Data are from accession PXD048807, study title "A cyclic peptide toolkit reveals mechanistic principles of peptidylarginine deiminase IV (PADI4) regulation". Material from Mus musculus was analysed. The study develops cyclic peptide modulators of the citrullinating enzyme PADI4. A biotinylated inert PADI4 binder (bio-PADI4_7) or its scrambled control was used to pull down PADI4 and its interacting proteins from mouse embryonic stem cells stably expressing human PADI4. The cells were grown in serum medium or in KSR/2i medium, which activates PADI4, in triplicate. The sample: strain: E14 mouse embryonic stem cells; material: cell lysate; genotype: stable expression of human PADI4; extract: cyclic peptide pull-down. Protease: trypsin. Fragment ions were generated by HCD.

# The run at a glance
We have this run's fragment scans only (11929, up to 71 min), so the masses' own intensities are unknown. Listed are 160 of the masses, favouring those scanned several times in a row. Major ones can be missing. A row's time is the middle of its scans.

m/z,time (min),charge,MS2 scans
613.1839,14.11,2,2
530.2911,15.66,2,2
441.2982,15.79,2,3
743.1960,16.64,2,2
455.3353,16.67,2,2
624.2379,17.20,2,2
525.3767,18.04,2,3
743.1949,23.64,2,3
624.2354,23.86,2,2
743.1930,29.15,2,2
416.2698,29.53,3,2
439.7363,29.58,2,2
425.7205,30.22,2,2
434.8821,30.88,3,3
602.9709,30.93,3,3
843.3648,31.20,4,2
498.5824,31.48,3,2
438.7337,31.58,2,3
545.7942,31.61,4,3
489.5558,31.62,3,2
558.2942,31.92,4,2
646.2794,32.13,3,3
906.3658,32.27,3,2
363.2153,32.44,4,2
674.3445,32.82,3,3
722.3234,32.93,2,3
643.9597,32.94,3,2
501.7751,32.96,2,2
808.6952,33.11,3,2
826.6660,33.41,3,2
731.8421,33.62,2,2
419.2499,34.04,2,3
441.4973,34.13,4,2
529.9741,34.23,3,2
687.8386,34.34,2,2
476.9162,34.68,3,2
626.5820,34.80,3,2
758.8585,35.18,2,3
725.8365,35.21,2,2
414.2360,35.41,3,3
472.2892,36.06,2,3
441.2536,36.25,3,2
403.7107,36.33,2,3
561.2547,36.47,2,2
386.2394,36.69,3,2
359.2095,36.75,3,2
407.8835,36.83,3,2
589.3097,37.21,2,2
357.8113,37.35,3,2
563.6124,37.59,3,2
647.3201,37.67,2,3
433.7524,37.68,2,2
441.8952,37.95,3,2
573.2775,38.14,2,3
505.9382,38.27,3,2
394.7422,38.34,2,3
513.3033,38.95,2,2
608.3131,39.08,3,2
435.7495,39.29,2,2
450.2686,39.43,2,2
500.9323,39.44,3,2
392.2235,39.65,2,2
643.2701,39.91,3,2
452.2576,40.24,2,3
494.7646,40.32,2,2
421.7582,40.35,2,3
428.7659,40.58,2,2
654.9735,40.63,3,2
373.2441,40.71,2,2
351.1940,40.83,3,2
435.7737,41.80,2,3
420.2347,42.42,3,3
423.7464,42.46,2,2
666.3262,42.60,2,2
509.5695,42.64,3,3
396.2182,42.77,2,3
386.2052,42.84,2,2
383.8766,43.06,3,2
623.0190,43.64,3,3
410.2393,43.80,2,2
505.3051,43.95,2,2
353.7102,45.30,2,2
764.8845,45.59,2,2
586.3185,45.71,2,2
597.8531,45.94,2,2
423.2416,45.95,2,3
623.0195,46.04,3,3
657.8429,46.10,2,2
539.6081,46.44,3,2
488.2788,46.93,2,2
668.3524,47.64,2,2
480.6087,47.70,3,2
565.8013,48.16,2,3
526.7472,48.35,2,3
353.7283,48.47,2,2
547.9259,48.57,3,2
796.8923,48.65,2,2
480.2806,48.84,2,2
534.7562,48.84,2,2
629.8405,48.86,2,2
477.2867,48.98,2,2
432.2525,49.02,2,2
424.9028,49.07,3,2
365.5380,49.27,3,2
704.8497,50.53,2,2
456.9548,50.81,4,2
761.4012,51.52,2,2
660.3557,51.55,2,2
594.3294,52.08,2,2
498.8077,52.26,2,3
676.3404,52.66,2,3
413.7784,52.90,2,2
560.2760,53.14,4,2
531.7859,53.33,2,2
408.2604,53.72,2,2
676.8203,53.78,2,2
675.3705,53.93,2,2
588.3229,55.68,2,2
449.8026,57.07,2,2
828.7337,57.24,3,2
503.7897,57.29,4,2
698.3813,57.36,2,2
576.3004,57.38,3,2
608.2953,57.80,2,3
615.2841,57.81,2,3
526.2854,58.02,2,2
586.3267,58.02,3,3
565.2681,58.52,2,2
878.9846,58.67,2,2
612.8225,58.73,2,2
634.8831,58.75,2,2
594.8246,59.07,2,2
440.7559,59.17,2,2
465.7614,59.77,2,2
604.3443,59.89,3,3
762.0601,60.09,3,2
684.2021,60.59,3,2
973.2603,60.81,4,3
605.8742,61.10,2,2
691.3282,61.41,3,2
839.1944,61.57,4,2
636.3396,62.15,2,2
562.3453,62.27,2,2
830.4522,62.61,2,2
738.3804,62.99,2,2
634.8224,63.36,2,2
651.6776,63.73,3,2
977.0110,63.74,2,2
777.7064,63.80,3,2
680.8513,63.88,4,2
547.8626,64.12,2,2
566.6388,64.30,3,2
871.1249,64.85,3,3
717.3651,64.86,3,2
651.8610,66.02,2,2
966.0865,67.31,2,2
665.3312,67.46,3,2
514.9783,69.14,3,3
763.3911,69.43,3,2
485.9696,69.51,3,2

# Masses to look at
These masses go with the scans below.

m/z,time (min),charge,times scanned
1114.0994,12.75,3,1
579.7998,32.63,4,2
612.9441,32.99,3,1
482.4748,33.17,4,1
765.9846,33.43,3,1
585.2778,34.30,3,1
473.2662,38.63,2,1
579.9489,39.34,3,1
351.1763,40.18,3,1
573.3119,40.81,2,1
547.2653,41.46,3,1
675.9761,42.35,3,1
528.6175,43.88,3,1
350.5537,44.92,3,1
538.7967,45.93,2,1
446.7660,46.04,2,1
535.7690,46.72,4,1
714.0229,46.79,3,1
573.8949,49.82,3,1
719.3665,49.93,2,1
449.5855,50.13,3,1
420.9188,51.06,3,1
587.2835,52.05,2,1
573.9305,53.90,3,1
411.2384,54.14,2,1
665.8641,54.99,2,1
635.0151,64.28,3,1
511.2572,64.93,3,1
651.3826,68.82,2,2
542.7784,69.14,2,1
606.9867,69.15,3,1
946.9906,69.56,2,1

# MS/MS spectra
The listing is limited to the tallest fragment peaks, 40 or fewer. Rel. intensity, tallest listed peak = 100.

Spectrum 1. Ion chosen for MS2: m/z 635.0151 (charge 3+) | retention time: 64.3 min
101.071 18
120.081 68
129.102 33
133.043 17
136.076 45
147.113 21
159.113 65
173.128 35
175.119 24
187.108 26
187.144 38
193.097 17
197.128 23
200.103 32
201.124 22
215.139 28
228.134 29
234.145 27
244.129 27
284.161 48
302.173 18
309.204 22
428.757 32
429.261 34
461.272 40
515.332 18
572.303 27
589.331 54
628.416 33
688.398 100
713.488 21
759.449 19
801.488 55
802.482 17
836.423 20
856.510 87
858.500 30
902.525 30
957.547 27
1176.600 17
Peak labels:
147.113: y1 +K
234.145: y2 +S
461.272: y4 +NL
589.331: y5 +Q
688.398: y6 +V
801.488: y7 +L
902.525: y8 +T
1176.600: y10 +NC(+57.02)
201.124: b2 +IS
302.173: b3 +T
129.102: y1-18
572.303: y5-17
284.161: b3-18
173.128: a2
101.071: immonium Q
133.043: immonium C(cam)
Rank 1: ISTLAQLNC(+57.02)TLVQNLSK
ID confidence: very strong, 99%

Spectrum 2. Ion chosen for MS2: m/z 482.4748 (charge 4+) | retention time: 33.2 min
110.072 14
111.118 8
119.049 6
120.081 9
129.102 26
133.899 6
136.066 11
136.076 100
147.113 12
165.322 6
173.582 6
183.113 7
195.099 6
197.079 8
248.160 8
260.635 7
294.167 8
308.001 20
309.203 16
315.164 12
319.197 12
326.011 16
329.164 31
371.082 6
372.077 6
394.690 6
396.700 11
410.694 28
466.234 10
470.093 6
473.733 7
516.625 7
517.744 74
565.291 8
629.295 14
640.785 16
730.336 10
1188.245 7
Peak labels:
147.113: y1 +K
248.160: y2 +T
319.197: y3 +A
466.234: y4 +M(+15.99)
629.295: y5 +Y
730.336: y6 +T
294.167: b2 +RH
260.635: b4^2+ +PE
329.164: b5^2+ +H
410.694: b6^2+ +Y
517.744: b8^2+ +VD
129.102: y1-18
110.072: immonium H
136.076: immonium Y
Rank 1: RHPEHYVDYTYM(+15.99)ATK
ID confidence: very strong, 99%

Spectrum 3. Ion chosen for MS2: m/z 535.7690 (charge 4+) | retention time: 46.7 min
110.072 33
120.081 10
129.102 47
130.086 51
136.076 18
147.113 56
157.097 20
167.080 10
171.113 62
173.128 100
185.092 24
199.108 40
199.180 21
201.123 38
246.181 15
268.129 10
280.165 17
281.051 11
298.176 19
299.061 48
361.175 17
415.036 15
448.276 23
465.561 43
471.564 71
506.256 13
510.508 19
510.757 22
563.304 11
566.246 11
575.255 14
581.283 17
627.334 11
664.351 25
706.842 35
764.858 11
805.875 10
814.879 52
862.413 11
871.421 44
Peak labels:
147.113: y1 +K
246.181: y2 +V
448.276: y4 +TT
563.304: y5 +D
664.351: y6 +T
706.842: y11^2+
471.564: y11^3+
814.879: y13^2+ +TD
871.421: y14^2+ +I
581.283: y14^3+
510.508: y17^4+ +PSL
199.108: b2 +TP
129.102: y1-18
130.086: y1-17
805.875: y13-18^2+
862.413: y14-18^2+
268.129: b3-18
171.113: a2
157.097: int PS-28
167.080: int PS-18
173.128: int SL-28
185.092: int PS
201.123: int SL
280.165: int PSL-18
298.176: int PSL
627.334: int PSLITD
110.072: immonium H
136.076: immonium Y
510.757: y17^4+ 13C
Rank 1: TPSLITDYREYHTDTTVK
ID confidence: very strong, 99%

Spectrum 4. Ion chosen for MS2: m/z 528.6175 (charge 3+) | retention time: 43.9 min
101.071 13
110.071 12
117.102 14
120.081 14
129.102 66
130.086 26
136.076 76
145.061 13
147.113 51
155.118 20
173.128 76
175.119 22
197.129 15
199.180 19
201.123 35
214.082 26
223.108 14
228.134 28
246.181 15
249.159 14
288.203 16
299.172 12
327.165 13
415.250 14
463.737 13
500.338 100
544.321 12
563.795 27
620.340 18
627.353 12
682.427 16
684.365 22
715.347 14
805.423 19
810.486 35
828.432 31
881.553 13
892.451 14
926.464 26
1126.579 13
Peak labels:
147.113: y1 +K
627.353: y5
684.365: y6 +G
926.464: y8 +NQ
463.737: y8^2+
1126.579: y10 +SL
563.795: y10^2+
620.340: y11^2+ +I
145.061: b2 +GS
129.102: y1-18
130.086: y1-17
214.082: b3-18
327.165: b4-18
101.071: immonium Q
110.071: immonium H
Rank 1: GSSIISLNQGTHIEK
ID confidence: very strong, 99%

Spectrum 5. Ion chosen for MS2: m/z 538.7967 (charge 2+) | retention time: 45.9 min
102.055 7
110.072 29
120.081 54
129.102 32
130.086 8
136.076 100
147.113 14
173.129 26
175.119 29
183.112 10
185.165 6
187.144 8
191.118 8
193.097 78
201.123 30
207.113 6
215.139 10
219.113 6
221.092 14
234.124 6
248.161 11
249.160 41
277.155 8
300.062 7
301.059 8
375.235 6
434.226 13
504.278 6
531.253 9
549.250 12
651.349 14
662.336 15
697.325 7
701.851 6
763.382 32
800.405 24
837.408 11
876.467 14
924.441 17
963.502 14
Peak labels:
147.113: y1 +K
248.161: y2 +T
434.226: y4 +GE
549.250: y5 +D
662.336: y6 +I
763.382: y7 +T
876.467: y8 +I
963.502: y9 +S
201.123: b2 +LS
129.102: y1-18
130.086: y1-17
183.112: b2-18
173.129: a2
102.055: immonium E
Rank 1: LSITIDGETK
ID confidence: very strong, 99%

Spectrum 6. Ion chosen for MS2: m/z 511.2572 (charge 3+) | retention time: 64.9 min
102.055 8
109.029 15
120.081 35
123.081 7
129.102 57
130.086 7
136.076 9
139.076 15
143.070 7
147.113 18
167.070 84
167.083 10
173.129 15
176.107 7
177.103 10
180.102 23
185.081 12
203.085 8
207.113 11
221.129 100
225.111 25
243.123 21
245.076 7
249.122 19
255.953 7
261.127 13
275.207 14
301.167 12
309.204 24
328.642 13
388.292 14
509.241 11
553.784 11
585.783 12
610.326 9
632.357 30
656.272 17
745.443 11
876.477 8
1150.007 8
Peak labels:
147.113: y1 +K
275.207: y2 +K
388.292: y3 +I
632.357: y5 +ED
745.443: y6 +I
876.477: y7 +M
585.783: y9^2+ +M(+15.99)M(+15.99)
249.122: b2 +TF
509.241: b4 +LM(+15.99)
656.272: b5 +M(+15.99)
129.102: y1-18
130.086: y1-17
553.784: y9-64^2+
221.129: a2
102.055: immonium E
120.081: immonium F
Rank 1: TFLM(+15.99)M(+15.99)MIEDIKK
ID confidence: strong, 95%

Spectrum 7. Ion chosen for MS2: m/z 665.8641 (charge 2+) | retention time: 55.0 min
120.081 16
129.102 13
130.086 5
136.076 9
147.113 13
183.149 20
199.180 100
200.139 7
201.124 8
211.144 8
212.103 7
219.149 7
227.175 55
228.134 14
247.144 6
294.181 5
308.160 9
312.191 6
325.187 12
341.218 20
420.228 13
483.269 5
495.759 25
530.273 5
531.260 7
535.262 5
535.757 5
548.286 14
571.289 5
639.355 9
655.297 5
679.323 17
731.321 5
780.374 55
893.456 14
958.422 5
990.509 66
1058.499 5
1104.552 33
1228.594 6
Peak labels:
147.113: y1 +K
420.228: y3 +C(+57.02)I
548.286: y4 +Q
679.323: y5 +M
780.374: y6 +T
893.456: y7 +I
990.509: y8 +P
495.759: y8^2+
1104.552: y9 +N
227.175: b2 +II
341.218: b3 +N
129.102: y1-18
130.086: y1-17
530.273: y4-18
531.260: y4-17
199.180: a2
183.149: int PI-28
200.139: int IN-28
211.144: int PI
212.103: int NP
228.134: int IN
294.181: int PIT-18
312.191: int PIT
325.187: int INP
571.289: int PITMQ
731.321: int PITMQC(+57.02)
Rank 1: IINPITMQC(+57.02)IK
ID confidence: very strong, 99%

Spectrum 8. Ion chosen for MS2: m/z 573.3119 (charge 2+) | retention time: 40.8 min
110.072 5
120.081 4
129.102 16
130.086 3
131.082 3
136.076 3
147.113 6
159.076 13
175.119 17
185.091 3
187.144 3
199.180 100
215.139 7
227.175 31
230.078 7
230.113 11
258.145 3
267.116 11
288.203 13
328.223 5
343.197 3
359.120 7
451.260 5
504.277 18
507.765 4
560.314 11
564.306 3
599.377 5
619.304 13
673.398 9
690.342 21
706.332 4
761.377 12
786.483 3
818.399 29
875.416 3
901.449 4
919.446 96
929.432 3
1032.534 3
Peak labels:
175.119: y1 +R
288.203: y2 +L
504.277: y4 +SE
619.304: y5 +D
690.342: y6 +A
761.377: y7 +A
818.399: y8 +G
919.446: y9 +T
1032.534: y10 +I
227.175: b2 +LI
328.223: b3 +T
507.765: y10-18^2+
199.180: a2
564.306: parent-18^2+
131.082: int TG-28
159.076: int TG
187.144: int IT-28
215.139: int IT
230.113: int TGA
343.197: int ITGA
Rank 1: LITGAADSELR
ID confidence: very strong, 99%

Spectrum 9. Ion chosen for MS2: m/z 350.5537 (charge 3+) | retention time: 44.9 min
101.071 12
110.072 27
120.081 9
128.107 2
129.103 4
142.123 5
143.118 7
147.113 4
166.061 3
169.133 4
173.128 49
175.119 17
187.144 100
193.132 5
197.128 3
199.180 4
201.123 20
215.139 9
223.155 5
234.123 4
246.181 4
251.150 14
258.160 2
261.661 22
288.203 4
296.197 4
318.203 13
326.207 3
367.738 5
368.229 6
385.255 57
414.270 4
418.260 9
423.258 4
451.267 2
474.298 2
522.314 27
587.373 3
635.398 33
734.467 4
Peak labels:
175.119: y1 +R
288.203: y2 +L
385.255: y3 +P
193.132: y3^2+
522.314: y4 +H
261.661: y4^2+
635.398: y5 +L
318.203: y5^2+
734.467: y6 +V
367.738: y6^2+
418.260: y7^2+ +T
215.139: b2 +TL
368.229: y3-17
197.128: b2-18
187.144: a2
173.128: int TV-28
201.123: int TV
223.155: int LH-28
251.150: int LH
451.267: int TVLH
110.072: immonium H
Rank 1: TLTVLHPLR
ID confidence: very strong, 99%

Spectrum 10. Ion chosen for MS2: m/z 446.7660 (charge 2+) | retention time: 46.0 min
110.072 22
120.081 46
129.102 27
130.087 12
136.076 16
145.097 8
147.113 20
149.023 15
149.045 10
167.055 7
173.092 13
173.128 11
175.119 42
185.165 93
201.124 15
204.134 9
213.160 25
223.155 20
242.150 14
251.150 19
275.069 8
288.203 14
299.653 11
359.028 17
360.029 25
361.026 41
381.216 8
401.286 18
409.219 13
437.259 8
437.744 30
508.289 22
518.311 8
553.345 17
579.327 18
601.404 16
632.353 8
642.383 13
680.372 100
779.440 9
Peak labels:
175.119: y1 +R
409.219: y3 +FS
508.289: y4 +V
579.327: y5 +A
680.372: y6 +T
779.440: y7 +V
213.160: b2 +LV
381.216: y7-18^2+
185.165: a2
145.097: int TA-28
173.092: int TA
173.128: int VT-28
201.124: int VT
120.081: immonium F
Rank 1: LVTAVFSR
ID confidence: very strong, 99%

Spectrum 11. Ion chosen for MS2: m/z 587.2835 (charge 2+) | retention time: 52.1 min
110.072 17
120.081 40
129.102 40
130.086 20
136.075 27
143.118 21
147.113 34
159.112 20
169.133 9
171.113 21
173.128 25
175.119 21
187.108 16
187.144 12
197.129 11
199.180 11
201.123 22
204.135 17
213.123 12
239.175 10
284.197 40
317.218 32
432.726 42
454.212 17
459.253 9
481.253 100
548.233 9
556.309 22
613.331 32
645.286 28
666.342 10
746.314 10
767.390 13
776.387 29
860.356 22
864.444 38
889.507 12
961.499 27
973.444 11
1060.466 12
Peak labels:
147.113: y1 +K
454.212: y3 +C(+57.02)F
746.314: y5 +YE
860.356: y6 +N
973.444: y7 +L
1060.466: y8 +S
201.123: b2 +LS
129.102: y1-18
130.086: y1-17
173.128: a2
120.081: immonium F
136.075: immonium Y
Rank 1: LSLNYEC(+57.02)FK
ID confidence: very strong, 99%

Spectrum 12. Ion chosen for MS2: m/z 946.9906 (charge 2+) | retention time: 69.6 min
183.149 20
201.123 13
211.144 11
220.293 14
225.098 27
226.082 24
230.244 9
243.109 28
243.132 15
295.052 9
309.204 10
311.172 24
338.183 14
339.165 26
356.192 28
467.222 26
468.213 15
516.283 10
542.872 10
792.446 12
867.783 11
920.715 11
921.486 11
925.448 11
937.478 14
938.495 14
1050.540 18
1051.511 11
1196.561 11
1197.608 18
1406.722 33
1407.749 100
Peak labels: none
Rank 1: none found

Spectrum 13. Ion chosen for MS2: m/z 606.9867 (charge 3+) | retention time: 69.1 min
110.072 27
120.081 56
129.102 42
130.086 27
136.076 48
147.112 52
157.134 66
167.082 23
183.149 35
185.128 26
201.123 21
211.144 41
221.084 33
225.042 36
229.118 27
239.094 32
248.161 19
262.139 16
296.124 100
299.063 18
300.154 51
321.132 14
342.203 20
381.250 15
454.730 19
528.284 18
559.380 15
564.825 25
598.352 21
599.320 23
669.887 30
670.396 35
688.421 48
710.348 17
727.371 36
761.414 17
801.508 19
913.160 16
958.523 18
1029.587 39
Peak labels:
147.112: y1 +K
528.284: y4 +FSF
599.320: y5 +A
727.371: y6 +Q
598.352: b5
761.414: b6 +Y
454.730: b7^2+ +M(+15.99)
129.102: y1-18
130.086: y1-17
710.348: y6-17
120.081: immonium F
136.076: immonium Y
Rank 1: KLQDLYM(+15.99)ALQAFSFK
ID confidence: very strong, 99%
Likely co-fragmented peptide: ALDLIEVLVTK, charge 2, m/z 607.37; its peaks: b2 185.128, y2 248.161, b3 300.154, y5 559.380, y6 688.421, y7 801.508

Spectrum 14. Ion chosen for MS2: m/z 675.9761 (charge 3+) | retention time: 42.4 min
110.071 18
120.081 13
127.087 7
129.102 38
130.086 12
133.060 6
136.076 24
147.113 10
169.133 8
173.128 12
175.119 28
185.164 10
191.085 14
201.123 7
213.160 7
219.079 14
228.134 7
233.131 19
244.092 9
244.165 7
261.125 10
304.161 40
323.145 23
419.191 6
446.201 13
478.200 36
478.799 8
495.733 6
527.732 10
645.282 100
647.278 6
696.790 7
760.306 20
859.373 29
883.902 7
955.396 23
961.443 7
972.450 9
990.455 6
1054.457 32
Peak labels:
175.119: y1 +R
304.161: y2 +E
419.191: y3 +D
645.282: y5 +PE
323.145: y5^2+
760.306: y6 +D
859.373: y7 +V
972.450: y8 +I
219.079: b2 +M(+15.99)A
955.396: b9
478.200: b9^2+
1054.457: b10 +V
527.732: b10^2+
990.455: b10-64
191.085: a2
185.164: int VI-28
213.160: int VI
228.134: int AGV
110.071: immonium H
Rank 1: M(+15.99)AGVDHQAEVIVDPEDER
ID confidence: very strong, 99%

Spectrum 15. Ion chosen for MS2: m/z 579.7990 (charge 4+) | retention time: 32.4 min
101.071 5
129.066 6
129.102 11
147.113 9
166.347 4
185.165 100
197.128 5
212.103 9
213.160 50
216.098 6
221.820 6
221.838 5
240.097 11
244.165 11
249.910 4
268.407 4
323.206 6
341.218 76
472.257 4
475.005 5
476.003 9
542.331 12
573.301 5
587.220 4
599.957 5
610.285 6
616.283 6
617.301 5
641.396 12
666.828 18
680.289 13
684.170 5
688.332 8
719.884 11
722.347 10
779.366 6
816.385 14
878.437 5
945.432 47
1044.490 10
Peak labels:
147.113: y1 +K
212.103: y3^2+ +M(+15.99)E
680.289: y5 +EQ
779.366: y6 +V
878.437: y7 +V
666.828: y11^2+
542.331: b5
641.396: b6 +V
719.884: b13^2+
129.102: y1-18
722.347: y12-17^2+
101.071: immonium Q
Rank 1: KLQTAVSQQPNKDVVEQM(+15.99)EK
ID confidence: strong, 90%
Likely co-fragmented peptide: IVEQDTMPPK, charge 2, m/z 579.30; its peaks: b2 213.160, y2 244.165, y3 341.218, y4 472.257, y6 688.332, y8 945.432

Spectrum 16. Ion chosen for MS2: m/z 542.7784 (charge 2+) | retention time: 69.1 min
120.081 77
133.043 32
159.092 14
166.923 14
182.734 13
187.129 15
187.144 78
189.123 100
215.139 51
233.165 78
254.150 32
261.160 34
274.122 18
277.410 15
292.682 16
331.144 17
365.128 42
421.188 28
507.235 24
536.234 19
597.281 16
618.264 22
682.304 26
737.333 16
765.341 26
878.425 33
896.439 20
Peak labels:
189.123: y2 +IG
261.160: b2 +FL
421.188: b3 +C(+57.02)
682.304: b6 +GFG
896.439: b8 +LT
878.425: b8-18
233.165: a2
187.144: int LT-28
215.139: int LT
274.122: int LC(+57.02)
331.144: int LC(+57.02)G
365.128: int C(+57.02)GF
120.081: immonium F
133.043: immonium C(cam)
Rank 1: FLC(+57.02)GFGLTIG
ID confidence: strong, 90%

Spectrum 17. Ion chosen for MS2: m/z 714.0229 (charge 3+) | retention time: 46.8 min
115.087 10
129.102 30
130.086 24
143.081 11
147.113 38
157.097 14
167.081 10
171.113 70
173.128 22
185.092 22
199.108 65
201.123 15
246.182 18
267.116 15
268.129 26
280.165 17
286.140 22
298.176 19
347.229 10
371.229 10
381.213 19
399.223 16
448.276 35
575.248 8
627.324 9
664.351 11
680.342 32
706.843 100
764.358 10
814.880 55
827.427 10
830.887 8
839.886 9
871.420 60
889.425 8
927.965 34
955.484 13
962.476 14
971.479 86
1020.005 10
Same neutral mass as scan 3, in a different charge state and at about the same time. Shared peaks include scan 3's b2, y1, y2, y4, y6, y11^2+, y13^2+ and y14^2+.
Peak labels:
147.113: y1 +K
246.182: y2 +V
347.229: y3 +T
448.276: y4 +T
664.351: y6 +TD
706.843: y11^2+
764.358: y12^2+ +D
814.880: y13^2+ +T
871.420: y14^2+ +I
927.965: y15^2+ +L
971.479: y16^2+ +S
1020.005: y17^2+ +P
680.342: y17^3+
199.108: b2 +TP
286.140: b3 +S
399.223: b4 +L
129.102: y1-18
130.086: y1-17
962.476: y16-18^2+
268.129: b3-18
381.213: b4-18
171.113: a2
371.229: a4
157.097: int PS-28
167.081: int PS-18
173.128: int SL-28
185.092: int PS
201.123: int SL
280.165: int PSL-18
298.176: int PSL
Rank 1: TPSLITDYREYHTDTTVK
ID confidence: very strong, 99%

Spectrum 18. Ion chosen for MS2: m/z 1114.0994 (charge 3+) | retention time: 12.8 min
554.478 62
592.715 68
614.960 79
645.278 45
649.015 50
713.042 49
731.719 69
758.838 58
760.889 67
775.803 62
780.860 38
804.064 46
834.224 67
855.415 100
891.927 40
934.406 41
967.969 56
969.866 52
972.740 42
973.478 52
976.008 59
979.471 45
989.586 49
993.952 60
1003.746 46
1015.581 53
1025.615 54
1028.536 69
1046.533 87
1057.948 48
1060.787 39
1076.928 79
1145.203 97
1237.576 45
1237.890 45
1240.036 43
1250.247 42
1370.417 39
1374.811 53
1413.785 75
Peak labels: none
Rank 1: no reliable match

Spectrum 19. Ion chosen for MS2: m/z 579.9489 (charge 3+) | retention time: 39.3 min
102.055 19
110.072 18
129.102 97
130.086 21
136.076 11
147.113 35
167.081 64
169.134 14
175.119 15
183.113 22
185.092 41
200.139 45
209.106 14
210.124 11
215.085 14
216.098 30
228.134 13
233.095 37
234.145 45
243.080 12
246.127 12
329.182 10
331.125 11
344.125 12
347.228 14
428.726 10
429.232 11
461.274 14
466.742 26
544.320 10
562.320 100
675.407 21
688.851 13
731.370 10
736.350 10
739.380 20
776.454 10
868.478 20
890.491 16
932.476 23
Peak labels:
147.113: y1 +K
234.145: y2 +S
347.228: y3 +L
461.274: y4 +N
562.320: y5 +T
675.407: y6 +I
776.454: y7 +T
890.491: y8 +N
688.851: y12^2+
739.380: y13^2+ +T
129.102: y1-18
130.086: y1-17
243.080: b2-18
344.125: b3-18
102.055: a1
233.095: a2
200.139: int NL-28
216.098: int TN
228.134: int NL
329.182: int NTI
331.125: int TND
Rank 1: EMTNDEKNTITNLSK
ID confidence: very strong, 99%

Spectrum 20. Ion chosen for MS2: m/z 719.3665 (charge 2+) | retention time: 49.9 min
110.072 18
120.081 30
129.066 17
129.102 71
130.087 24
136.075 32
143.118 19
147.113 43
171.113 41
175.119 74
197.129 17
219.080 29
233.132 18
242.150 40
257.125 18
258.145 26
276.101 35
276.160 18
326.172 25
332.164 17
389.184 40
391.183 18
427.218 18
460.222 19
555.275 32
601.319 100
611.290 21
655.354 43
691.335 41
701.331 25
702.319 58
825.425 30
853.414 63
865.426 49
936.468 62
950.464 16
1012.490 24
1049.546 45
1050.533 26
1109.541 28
Peak labels:
147.113: y1 +K
391.183: y3 +DE
601.319: y5 +PL
865.426: y7 +YT
936.468: y8 +A
1049.546: y9 +L
171.113: b2 +IG
242.150: b3 +A
389.184: b4 +M(+15.99)
129.102: y1-18
130.087: y1-17
258.145: y2-18
460.222: y8-17^2+
143.118: a2
129.066: int GA
219.080: int AM(+15.99)
276.101: int GAM(+15.99)
326.172: int PLD
332.164: int AM(+15.99)L
427.218: int TPLD
136.075: immonium Y
Rank 1: IGAM(+15.99)LAYTPLDEK
ID confidence: very strong, 99%

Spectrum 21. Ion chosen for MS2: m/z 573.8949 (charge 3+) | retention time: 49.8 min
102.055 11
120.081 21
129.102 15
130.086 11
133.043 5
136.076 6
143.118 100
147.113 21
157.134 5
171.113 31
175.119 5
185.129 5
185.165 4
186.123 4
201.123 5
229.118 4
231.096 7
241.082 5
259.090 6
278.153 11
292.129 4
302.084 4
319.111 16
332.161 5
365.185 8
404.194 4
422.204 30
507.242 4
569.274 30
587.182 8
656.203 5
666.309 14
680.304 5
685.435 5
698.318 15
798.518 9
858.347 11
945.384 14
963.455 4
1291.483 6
Peak labels: none
Rank 1: no confident match

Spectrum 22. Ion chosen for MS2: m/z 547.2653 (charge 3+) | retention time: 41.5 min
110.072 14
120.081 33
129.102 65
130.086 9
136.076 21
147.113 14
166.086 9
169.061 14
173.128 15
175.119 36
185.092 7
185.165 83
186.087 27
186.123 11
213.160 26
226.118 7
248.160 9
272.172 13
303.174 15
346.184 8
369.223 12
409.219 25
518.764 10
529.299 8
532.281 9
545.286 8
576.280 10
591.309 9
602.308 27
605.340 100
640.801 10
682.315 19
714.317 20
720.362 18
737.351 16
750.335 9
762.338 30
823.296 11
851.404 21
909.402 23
Peak labels:
175.119: y1 +R
409.219: y3 +AY
605.340: y5 +PV
303.174: y5^2+
720.362: y6 +D
851.404: y7 +M
518.764: y9^2+ +GK
576.280: y10^2+ +D
640.801: y11^2+ +E
714.317: y12^2+ +M(+15.99)
213.160: b2 +LV
682.315: y12-64^2+
185.165: a2
186.123: int GK
136.076: immonium Y
Rank 1: LVM(+15.99)EDGKMDPVAYR
ID confidence: very strong, 99%

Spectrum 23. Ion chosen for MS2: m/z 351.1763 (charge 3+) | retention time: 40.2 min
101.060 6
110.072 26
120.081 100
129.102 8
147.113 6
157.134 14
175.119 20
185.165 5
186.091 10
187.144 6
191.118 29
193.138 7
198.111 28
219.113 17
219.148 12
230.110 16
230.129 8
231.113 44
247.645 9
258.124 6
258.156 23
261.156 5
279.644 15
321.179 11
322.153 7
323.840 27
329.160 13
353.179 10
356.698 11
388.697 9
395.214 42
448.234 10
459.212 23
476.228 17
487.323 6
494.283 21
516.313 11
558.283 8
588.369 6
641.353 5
Peak labels:
175.119: y1 +R
322.153: y2 +M(+15.99)
459.212: y3 +H
230.110: y3^2+
558.283: y4 +V
279.644: y4^2+
353.179: y5^2+ +F
388.697: y6^2+ +A
258.156: y2-64
395.214: y3-64
198.111: y3-64^2+
494.283: y4-64
247.645: y4-64^2+
641.353: y5-64
321.179: y5-64^2+
356.698: y6-64^2+
258.124: b2-18
329.160: b3-18
476.228: b4-18
191.118: int FA-28
219.113: int FA
110.072: immonium H
120.081: immonium F
Rank 1: QFAFVHM(+15.99)R
ID confidence: very strong, 99%

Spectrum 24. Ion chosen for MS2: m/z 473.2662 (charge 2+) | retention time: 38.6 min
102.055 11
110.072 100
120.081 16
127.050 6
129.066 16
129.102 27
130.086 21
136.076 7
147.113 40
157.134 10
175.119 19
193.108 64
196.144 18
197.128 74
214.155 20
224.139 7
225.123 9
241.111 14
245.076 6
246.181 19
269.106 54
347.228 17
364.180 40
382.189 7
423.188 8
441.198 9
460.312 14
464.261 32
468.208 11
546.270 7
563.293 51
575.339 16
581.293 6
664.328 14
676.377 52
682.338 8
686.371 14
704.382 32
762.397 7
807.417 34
Peak labels:
147.113: y1 +K
246.181: y2 +V
347.228: y3 +T
460.312: y4 +L
575.339: y5 +D
704.382: y6 +E
129.102: y1-18
130.086: y1-17
686.371: y6-18
224.139: b2-18
225.123: b2-17
468.208: b4-18
581.293: b5-18
682.338: b6-18
214.155: a2
464.261: parent-18^2+
102.055: immonium E
Rank 1: QIEDLTVK
ID confidence: very strong, 99%
Likely co-fragmented peptide: HMLPSGFR, charge 2, m/z 472.74; its peaks: y1 175.119, b2 269.106, b3 382.189, y5 563.293, y6 676.377, y7 807.417

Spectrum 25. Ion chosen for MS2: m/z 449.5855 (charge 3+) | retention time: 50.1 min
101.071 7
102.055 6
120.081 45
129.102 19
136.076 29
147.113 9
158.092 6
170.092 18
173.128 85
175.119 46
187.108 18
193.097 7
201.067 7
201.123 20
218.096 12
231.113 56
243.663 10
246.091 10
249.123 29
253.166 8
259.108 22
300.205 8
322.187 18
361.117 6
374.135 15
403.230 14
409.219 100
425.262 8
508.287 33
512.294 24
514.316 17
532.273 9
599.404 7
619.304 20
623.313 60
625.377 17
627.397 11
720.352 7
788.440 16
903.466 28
Peak labels:
175.119: y1 +R
403.230: y3 +LD
532.273: y4 +E
619.304: y5 +S
720.352: y6 +T
514.316: b4
627.397: b5 +L
158.092: y1-17
253.166: b2-17
599.404: a5
102.055: immonium E
120.081: immonium F
Rank 1: IRPFLTSELDR
ID confidence: very strong, 99%

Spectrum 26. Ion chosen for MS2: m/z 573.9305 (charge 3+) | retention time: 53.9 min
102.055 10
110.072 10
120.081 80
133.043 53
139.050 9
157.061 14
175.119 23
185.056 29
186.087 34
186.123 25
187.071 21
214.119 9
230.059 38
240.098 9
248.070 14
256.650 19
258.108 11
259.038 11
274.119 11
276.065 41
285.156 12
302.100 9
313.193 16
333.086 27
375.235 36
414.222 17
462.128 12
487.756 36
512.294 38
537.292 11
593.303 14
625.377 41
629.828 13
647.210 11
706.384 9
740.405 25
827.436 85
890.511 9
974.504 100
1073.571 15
Peak labels:
175.119: y1 +R
375.235: y3 +SL
512.294: y4 +H
256.650: y4^2+
625.377: y5 +L
313.193: y5^2+
740.405: y6 +D
827.436: y7 +S
414.222: y7^2+
974.504: y8 +F
487.756: y8^2+
1073.571: y9 +V
537.292: y9^2+
629.828: y11^2+ +AN
276.065: b2 +C(+57.02)D
333.086: b3 +G
462.128: b4 +E
647.210: b6 +AN
133.043: a1
248.070: a2
186.087: int AN
186.123: int NV-28
187.071: int GE
214.119: int NV
240.098: int GEA-18
258.108: int GEA
285.156: int ANV
302.100: int DGE
102.055: immonium E
110.072: immonium H
120.081: immonium F
Rank 1: C(+57.02)DGEANVFSDLHSLR
ID confidence: very strong, 99%

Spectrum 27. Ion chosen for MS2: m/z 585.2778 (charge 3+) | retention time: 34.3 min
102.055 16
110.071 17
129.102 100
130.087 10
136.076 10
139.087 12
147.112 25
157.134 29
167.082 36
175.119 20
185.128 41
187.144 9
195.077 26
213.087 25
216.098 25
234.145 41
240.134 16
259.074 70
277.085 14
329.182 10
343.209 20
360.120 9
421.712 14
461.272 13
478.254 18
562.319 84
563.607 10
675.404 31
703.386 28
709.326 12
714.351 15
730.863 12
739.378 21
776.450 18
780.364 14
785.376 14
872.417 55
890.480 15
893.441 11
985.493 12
Against scan 19, the neutral mass is about 15.99 Da heavier. Recurring here: scan 19's y1, y2, y4, y5, y6, y7 and y13^2+.
Peak labels:
147.112: y1 +K
234.145: y2 +S
461.272: y4 +NL
562.319: y5 +T
675.404: y6 +I
776.450: y7 +T
739.378: y13^2+
277.085: b2 +EM(+15.99)
129.102: y1-18
130.087: y1-17
730.863: y13-17^2+
213.087: b2-64
259.074: b2-18
360.120: b3-18
102.055: a1
329.182: int NTI
Rank 1: EM(+15.99)TNDEKNTITNLSK
ID confidence: very strong, 99%

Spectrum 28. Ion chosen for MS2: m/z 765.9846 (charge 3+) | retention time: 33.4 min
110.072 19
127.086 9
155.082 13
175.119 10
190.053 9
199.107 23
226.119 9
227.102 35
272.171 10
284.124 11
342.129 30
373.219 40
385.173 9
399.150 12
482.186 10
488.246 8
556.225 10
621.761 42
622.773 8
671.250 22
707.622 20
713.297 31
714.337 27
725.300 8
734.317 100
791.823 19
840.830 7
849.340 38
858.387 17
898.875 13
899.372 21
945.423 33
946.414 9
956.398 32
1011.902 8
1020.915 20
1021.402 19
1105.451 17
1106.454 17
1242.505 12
Peak labels:
175.119: y1 +R
272.171: y2 +P
373.219: y3 +T
488.246: y4 +D
714.337: y6 +PE
858.387: y8 +GS
945.423: y9 +S
1105.451: y10 +C(+57.02)
1242.505: y11 +H
621.761: y11^2+
734.317: y13^2+ +PQ
849.340: y15^2+ +DD
898.875: y16^2+ +V
956.398: y17^2+ +D
1020.915: y18^2+ +E
713.297: y19^3+ +P
385.173: b4
791.823: b15^2+
725.300: y13-18^2+
840.830: y15-17^2+
1011.902: y18-18^2+
482.186: b5-18
127.086: int GP-28
155.082: int GP
199.107: int TP
226.119: int PQ
227.102: int PE
284.124: int GPE
342.129: int PED
399.150: int GPED
556.225: int PEDVD
671.250: int PEDVDD
110.072: immonium H
899.372: y16^2+ 13C
1106.454: y10 13C
Rank 1: TGPEDVDDPQHC(+57.02)SGSPEDTPR
ID confidence: very strong, 99%

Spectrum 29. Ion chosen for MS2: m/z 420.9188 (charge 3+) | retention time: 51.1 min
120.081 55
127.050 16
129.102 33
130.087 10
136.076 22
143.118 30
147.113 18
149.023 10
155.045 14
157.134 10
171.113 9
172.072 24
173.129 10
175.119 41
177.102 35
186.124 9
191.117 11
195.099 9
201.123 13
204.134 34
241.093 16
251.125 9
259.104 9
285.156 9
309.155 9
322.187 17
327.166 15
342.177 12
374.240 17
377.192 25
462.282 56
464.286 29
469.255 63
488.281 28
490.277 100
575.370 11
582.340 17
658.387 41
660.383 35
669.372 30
Peak labels:
147.113: y1 +K
204.134: y2 +G
374.240: y4 +GI
488.281: y5 +N
658.387: y7 +GL
377.192: b3 +RYG
490.277: b4 +L
660.383: b6 +IG
129.102: y1-18
130.087: y1-17
186.124: y2-18
462.282: a4
285.156: int GLN
342.177: int GLNG
136.076: immonium Y
Rank 1: RYGLIGLNGIGK
ID confidence: very strong, 99%

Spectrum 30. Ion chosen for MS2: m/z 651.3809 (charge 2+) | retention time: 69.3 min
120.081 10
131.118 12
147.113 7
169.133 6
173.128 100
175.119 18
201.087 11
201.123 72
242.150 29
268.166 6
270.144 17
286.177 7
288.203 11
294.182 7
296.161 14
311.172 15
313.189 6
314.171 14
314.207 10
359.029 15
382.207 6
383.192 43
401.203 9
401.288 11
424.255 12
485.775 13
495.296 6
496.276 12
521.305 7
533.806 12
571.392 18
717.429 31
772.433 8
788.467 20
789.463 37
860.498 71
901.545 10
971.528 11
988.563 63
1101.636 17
Peak labels:
175.119: y1 +R
288.203: y2 +L
401.288: y3 +I
571.392: y5 +GL
789.463: y6 +W(+31.99)
860.498: y7 +A
988.563: y8 +Q
1101.636: y9 +L
201.123: b2 +SL
314.207: b3 +L
772.433: y6-17
971.528: y8-17
424.255: b4-18
495.296: b5-18
496.276: b5-17
173.128: a2
242.150: int LQ
313.189: int LQA
Rank 1: SLLQAW(+31.99)GLILR
ID confidence: strong, 90%

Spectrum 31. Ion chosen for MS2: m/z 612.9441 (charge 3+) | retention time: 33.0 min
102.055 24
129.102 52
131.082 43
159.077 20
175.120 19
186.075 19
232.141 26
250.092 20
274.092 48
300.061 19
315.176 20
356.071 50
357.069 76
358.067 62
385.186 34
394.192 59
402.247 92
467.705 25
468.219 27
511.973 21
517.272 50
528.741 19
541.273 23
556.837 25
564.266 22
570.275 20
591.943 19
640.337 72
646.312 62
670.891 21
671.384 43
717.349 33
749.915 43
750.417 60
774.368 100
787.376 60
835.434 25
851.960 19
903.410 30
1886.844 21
Peak labels:
175.120: y1 +R
232.141: y2 +G
402.247: y4 +GL
517.272: y5 +D
646.312: y6 +E
717.349: y7 +A
774.368: y8 +G
903.410: y9 +E
159.077: b2 +TG
315.176: b3 +R
541.273: b5 +PE
640.337: b6 +V
787.376: b7 +M(+15.99)
394.192: b7^2+
467.705: b8^2+ +M(+15.99)
385.186: b7-18^2+
131.082: a2
102.055: immonium E
Rank 1: TGRPEVM(+15.99)M(+15.99)EGAEDGLGR
ID confidence: very strong, 99%

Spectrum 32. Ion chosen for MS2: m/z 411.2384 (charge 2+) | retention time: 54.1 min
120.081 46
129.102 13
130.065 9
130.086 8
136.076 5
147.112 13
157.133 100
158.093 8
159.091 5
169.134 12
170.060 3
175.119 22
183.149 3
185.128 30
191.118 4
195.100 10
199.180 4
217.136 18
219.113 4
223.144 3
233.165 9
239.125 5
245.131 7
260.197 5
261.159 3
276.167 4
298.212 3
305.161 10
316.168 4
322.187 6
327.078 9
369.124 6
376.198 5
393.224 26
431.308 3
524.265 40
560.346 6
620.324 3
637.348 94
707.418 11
Peak labels:
175.119: y1 +R
322.187: y2 +F
393.224: y3 +A
524.265: y4 +M
637.348: y5 +L
185.128: b2 +AI
298.212: b3 +L
158.093: y1-17
305.161: y2-17
376.198: y3-17
620.324: y5-17
157.133: a2
191.118: int AF-28
217.136: int LM-28
219.113: int AF
245.131: int LM
316.168: int LMA
120.081: immonium F
Rank 1: AILMAFR
ID confidence: very strong, 99%

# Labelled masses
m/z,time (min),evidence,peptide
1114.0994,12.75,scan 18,unassigned
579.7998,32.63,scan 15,KLQTAVSQQPNKDVVEQM(+15.99)EK
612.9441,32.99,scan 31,TGRPEVM(+15.99)M(+15.99)EGAEDGLGR
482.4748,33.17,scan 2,RHPEHYVDYTYM(+15.99)ATK
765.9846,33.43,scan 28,TGPEDVDDPQHC(+57.02)SGSPEDTPR
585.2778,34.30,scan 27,EM(+15.99)TNDEKNTITNLSK
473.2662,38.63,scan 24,QIEDLTVK
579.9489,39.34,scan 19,EMTNDEKNTITNLSK
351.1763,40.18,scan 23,QFAFVHM(+15.99)R
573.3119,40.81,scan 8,LITGAADSELR
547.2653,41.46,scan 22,LVM(+15.99)EDGKMDPVAYR
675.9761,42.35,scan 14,M(+15.99)AGVDHQAEVIVDPEDER
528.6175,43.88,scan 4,GSSIISLNQGTHIEK
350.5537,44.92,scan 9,TLTVLHPLR
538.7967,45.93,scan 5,LSITIDGETK
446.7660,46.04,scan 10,LVTAVFSR
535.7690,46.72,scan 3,TPSLITDYREYHTDTTVK
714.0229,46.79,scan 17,TPSLITDYREYHTDTTVK
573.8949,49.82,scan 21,unassigned
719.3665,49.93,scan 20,IGAM(+15.99)LAYTPLDEK
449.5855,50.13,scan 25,IRPFLTSELDR
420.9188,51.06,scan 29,RYGLIGLNGIGK
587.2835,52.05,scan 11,LSLNYEC(+57.02)FK
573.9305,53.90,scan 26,C(+57.02)DGEANVFSDLHSLR
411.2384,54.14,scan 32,AILMAFR
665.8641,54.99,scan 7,IINPITMQC(+57.02)IK
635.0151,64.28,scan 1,ISTLAQLNC(+57.02)TLVQNLSK
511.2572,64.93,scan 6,TFLM(+15.99)M(+15.99)MIEDIKK
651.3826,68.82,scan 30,SLLQAW(+31.99)GLILR
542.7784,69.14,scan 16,FLC(+57.02)GFGLTIG
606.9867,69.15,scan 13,KLQDLYM(+15.99)ALQAFSFK
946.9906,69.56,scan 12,unassigned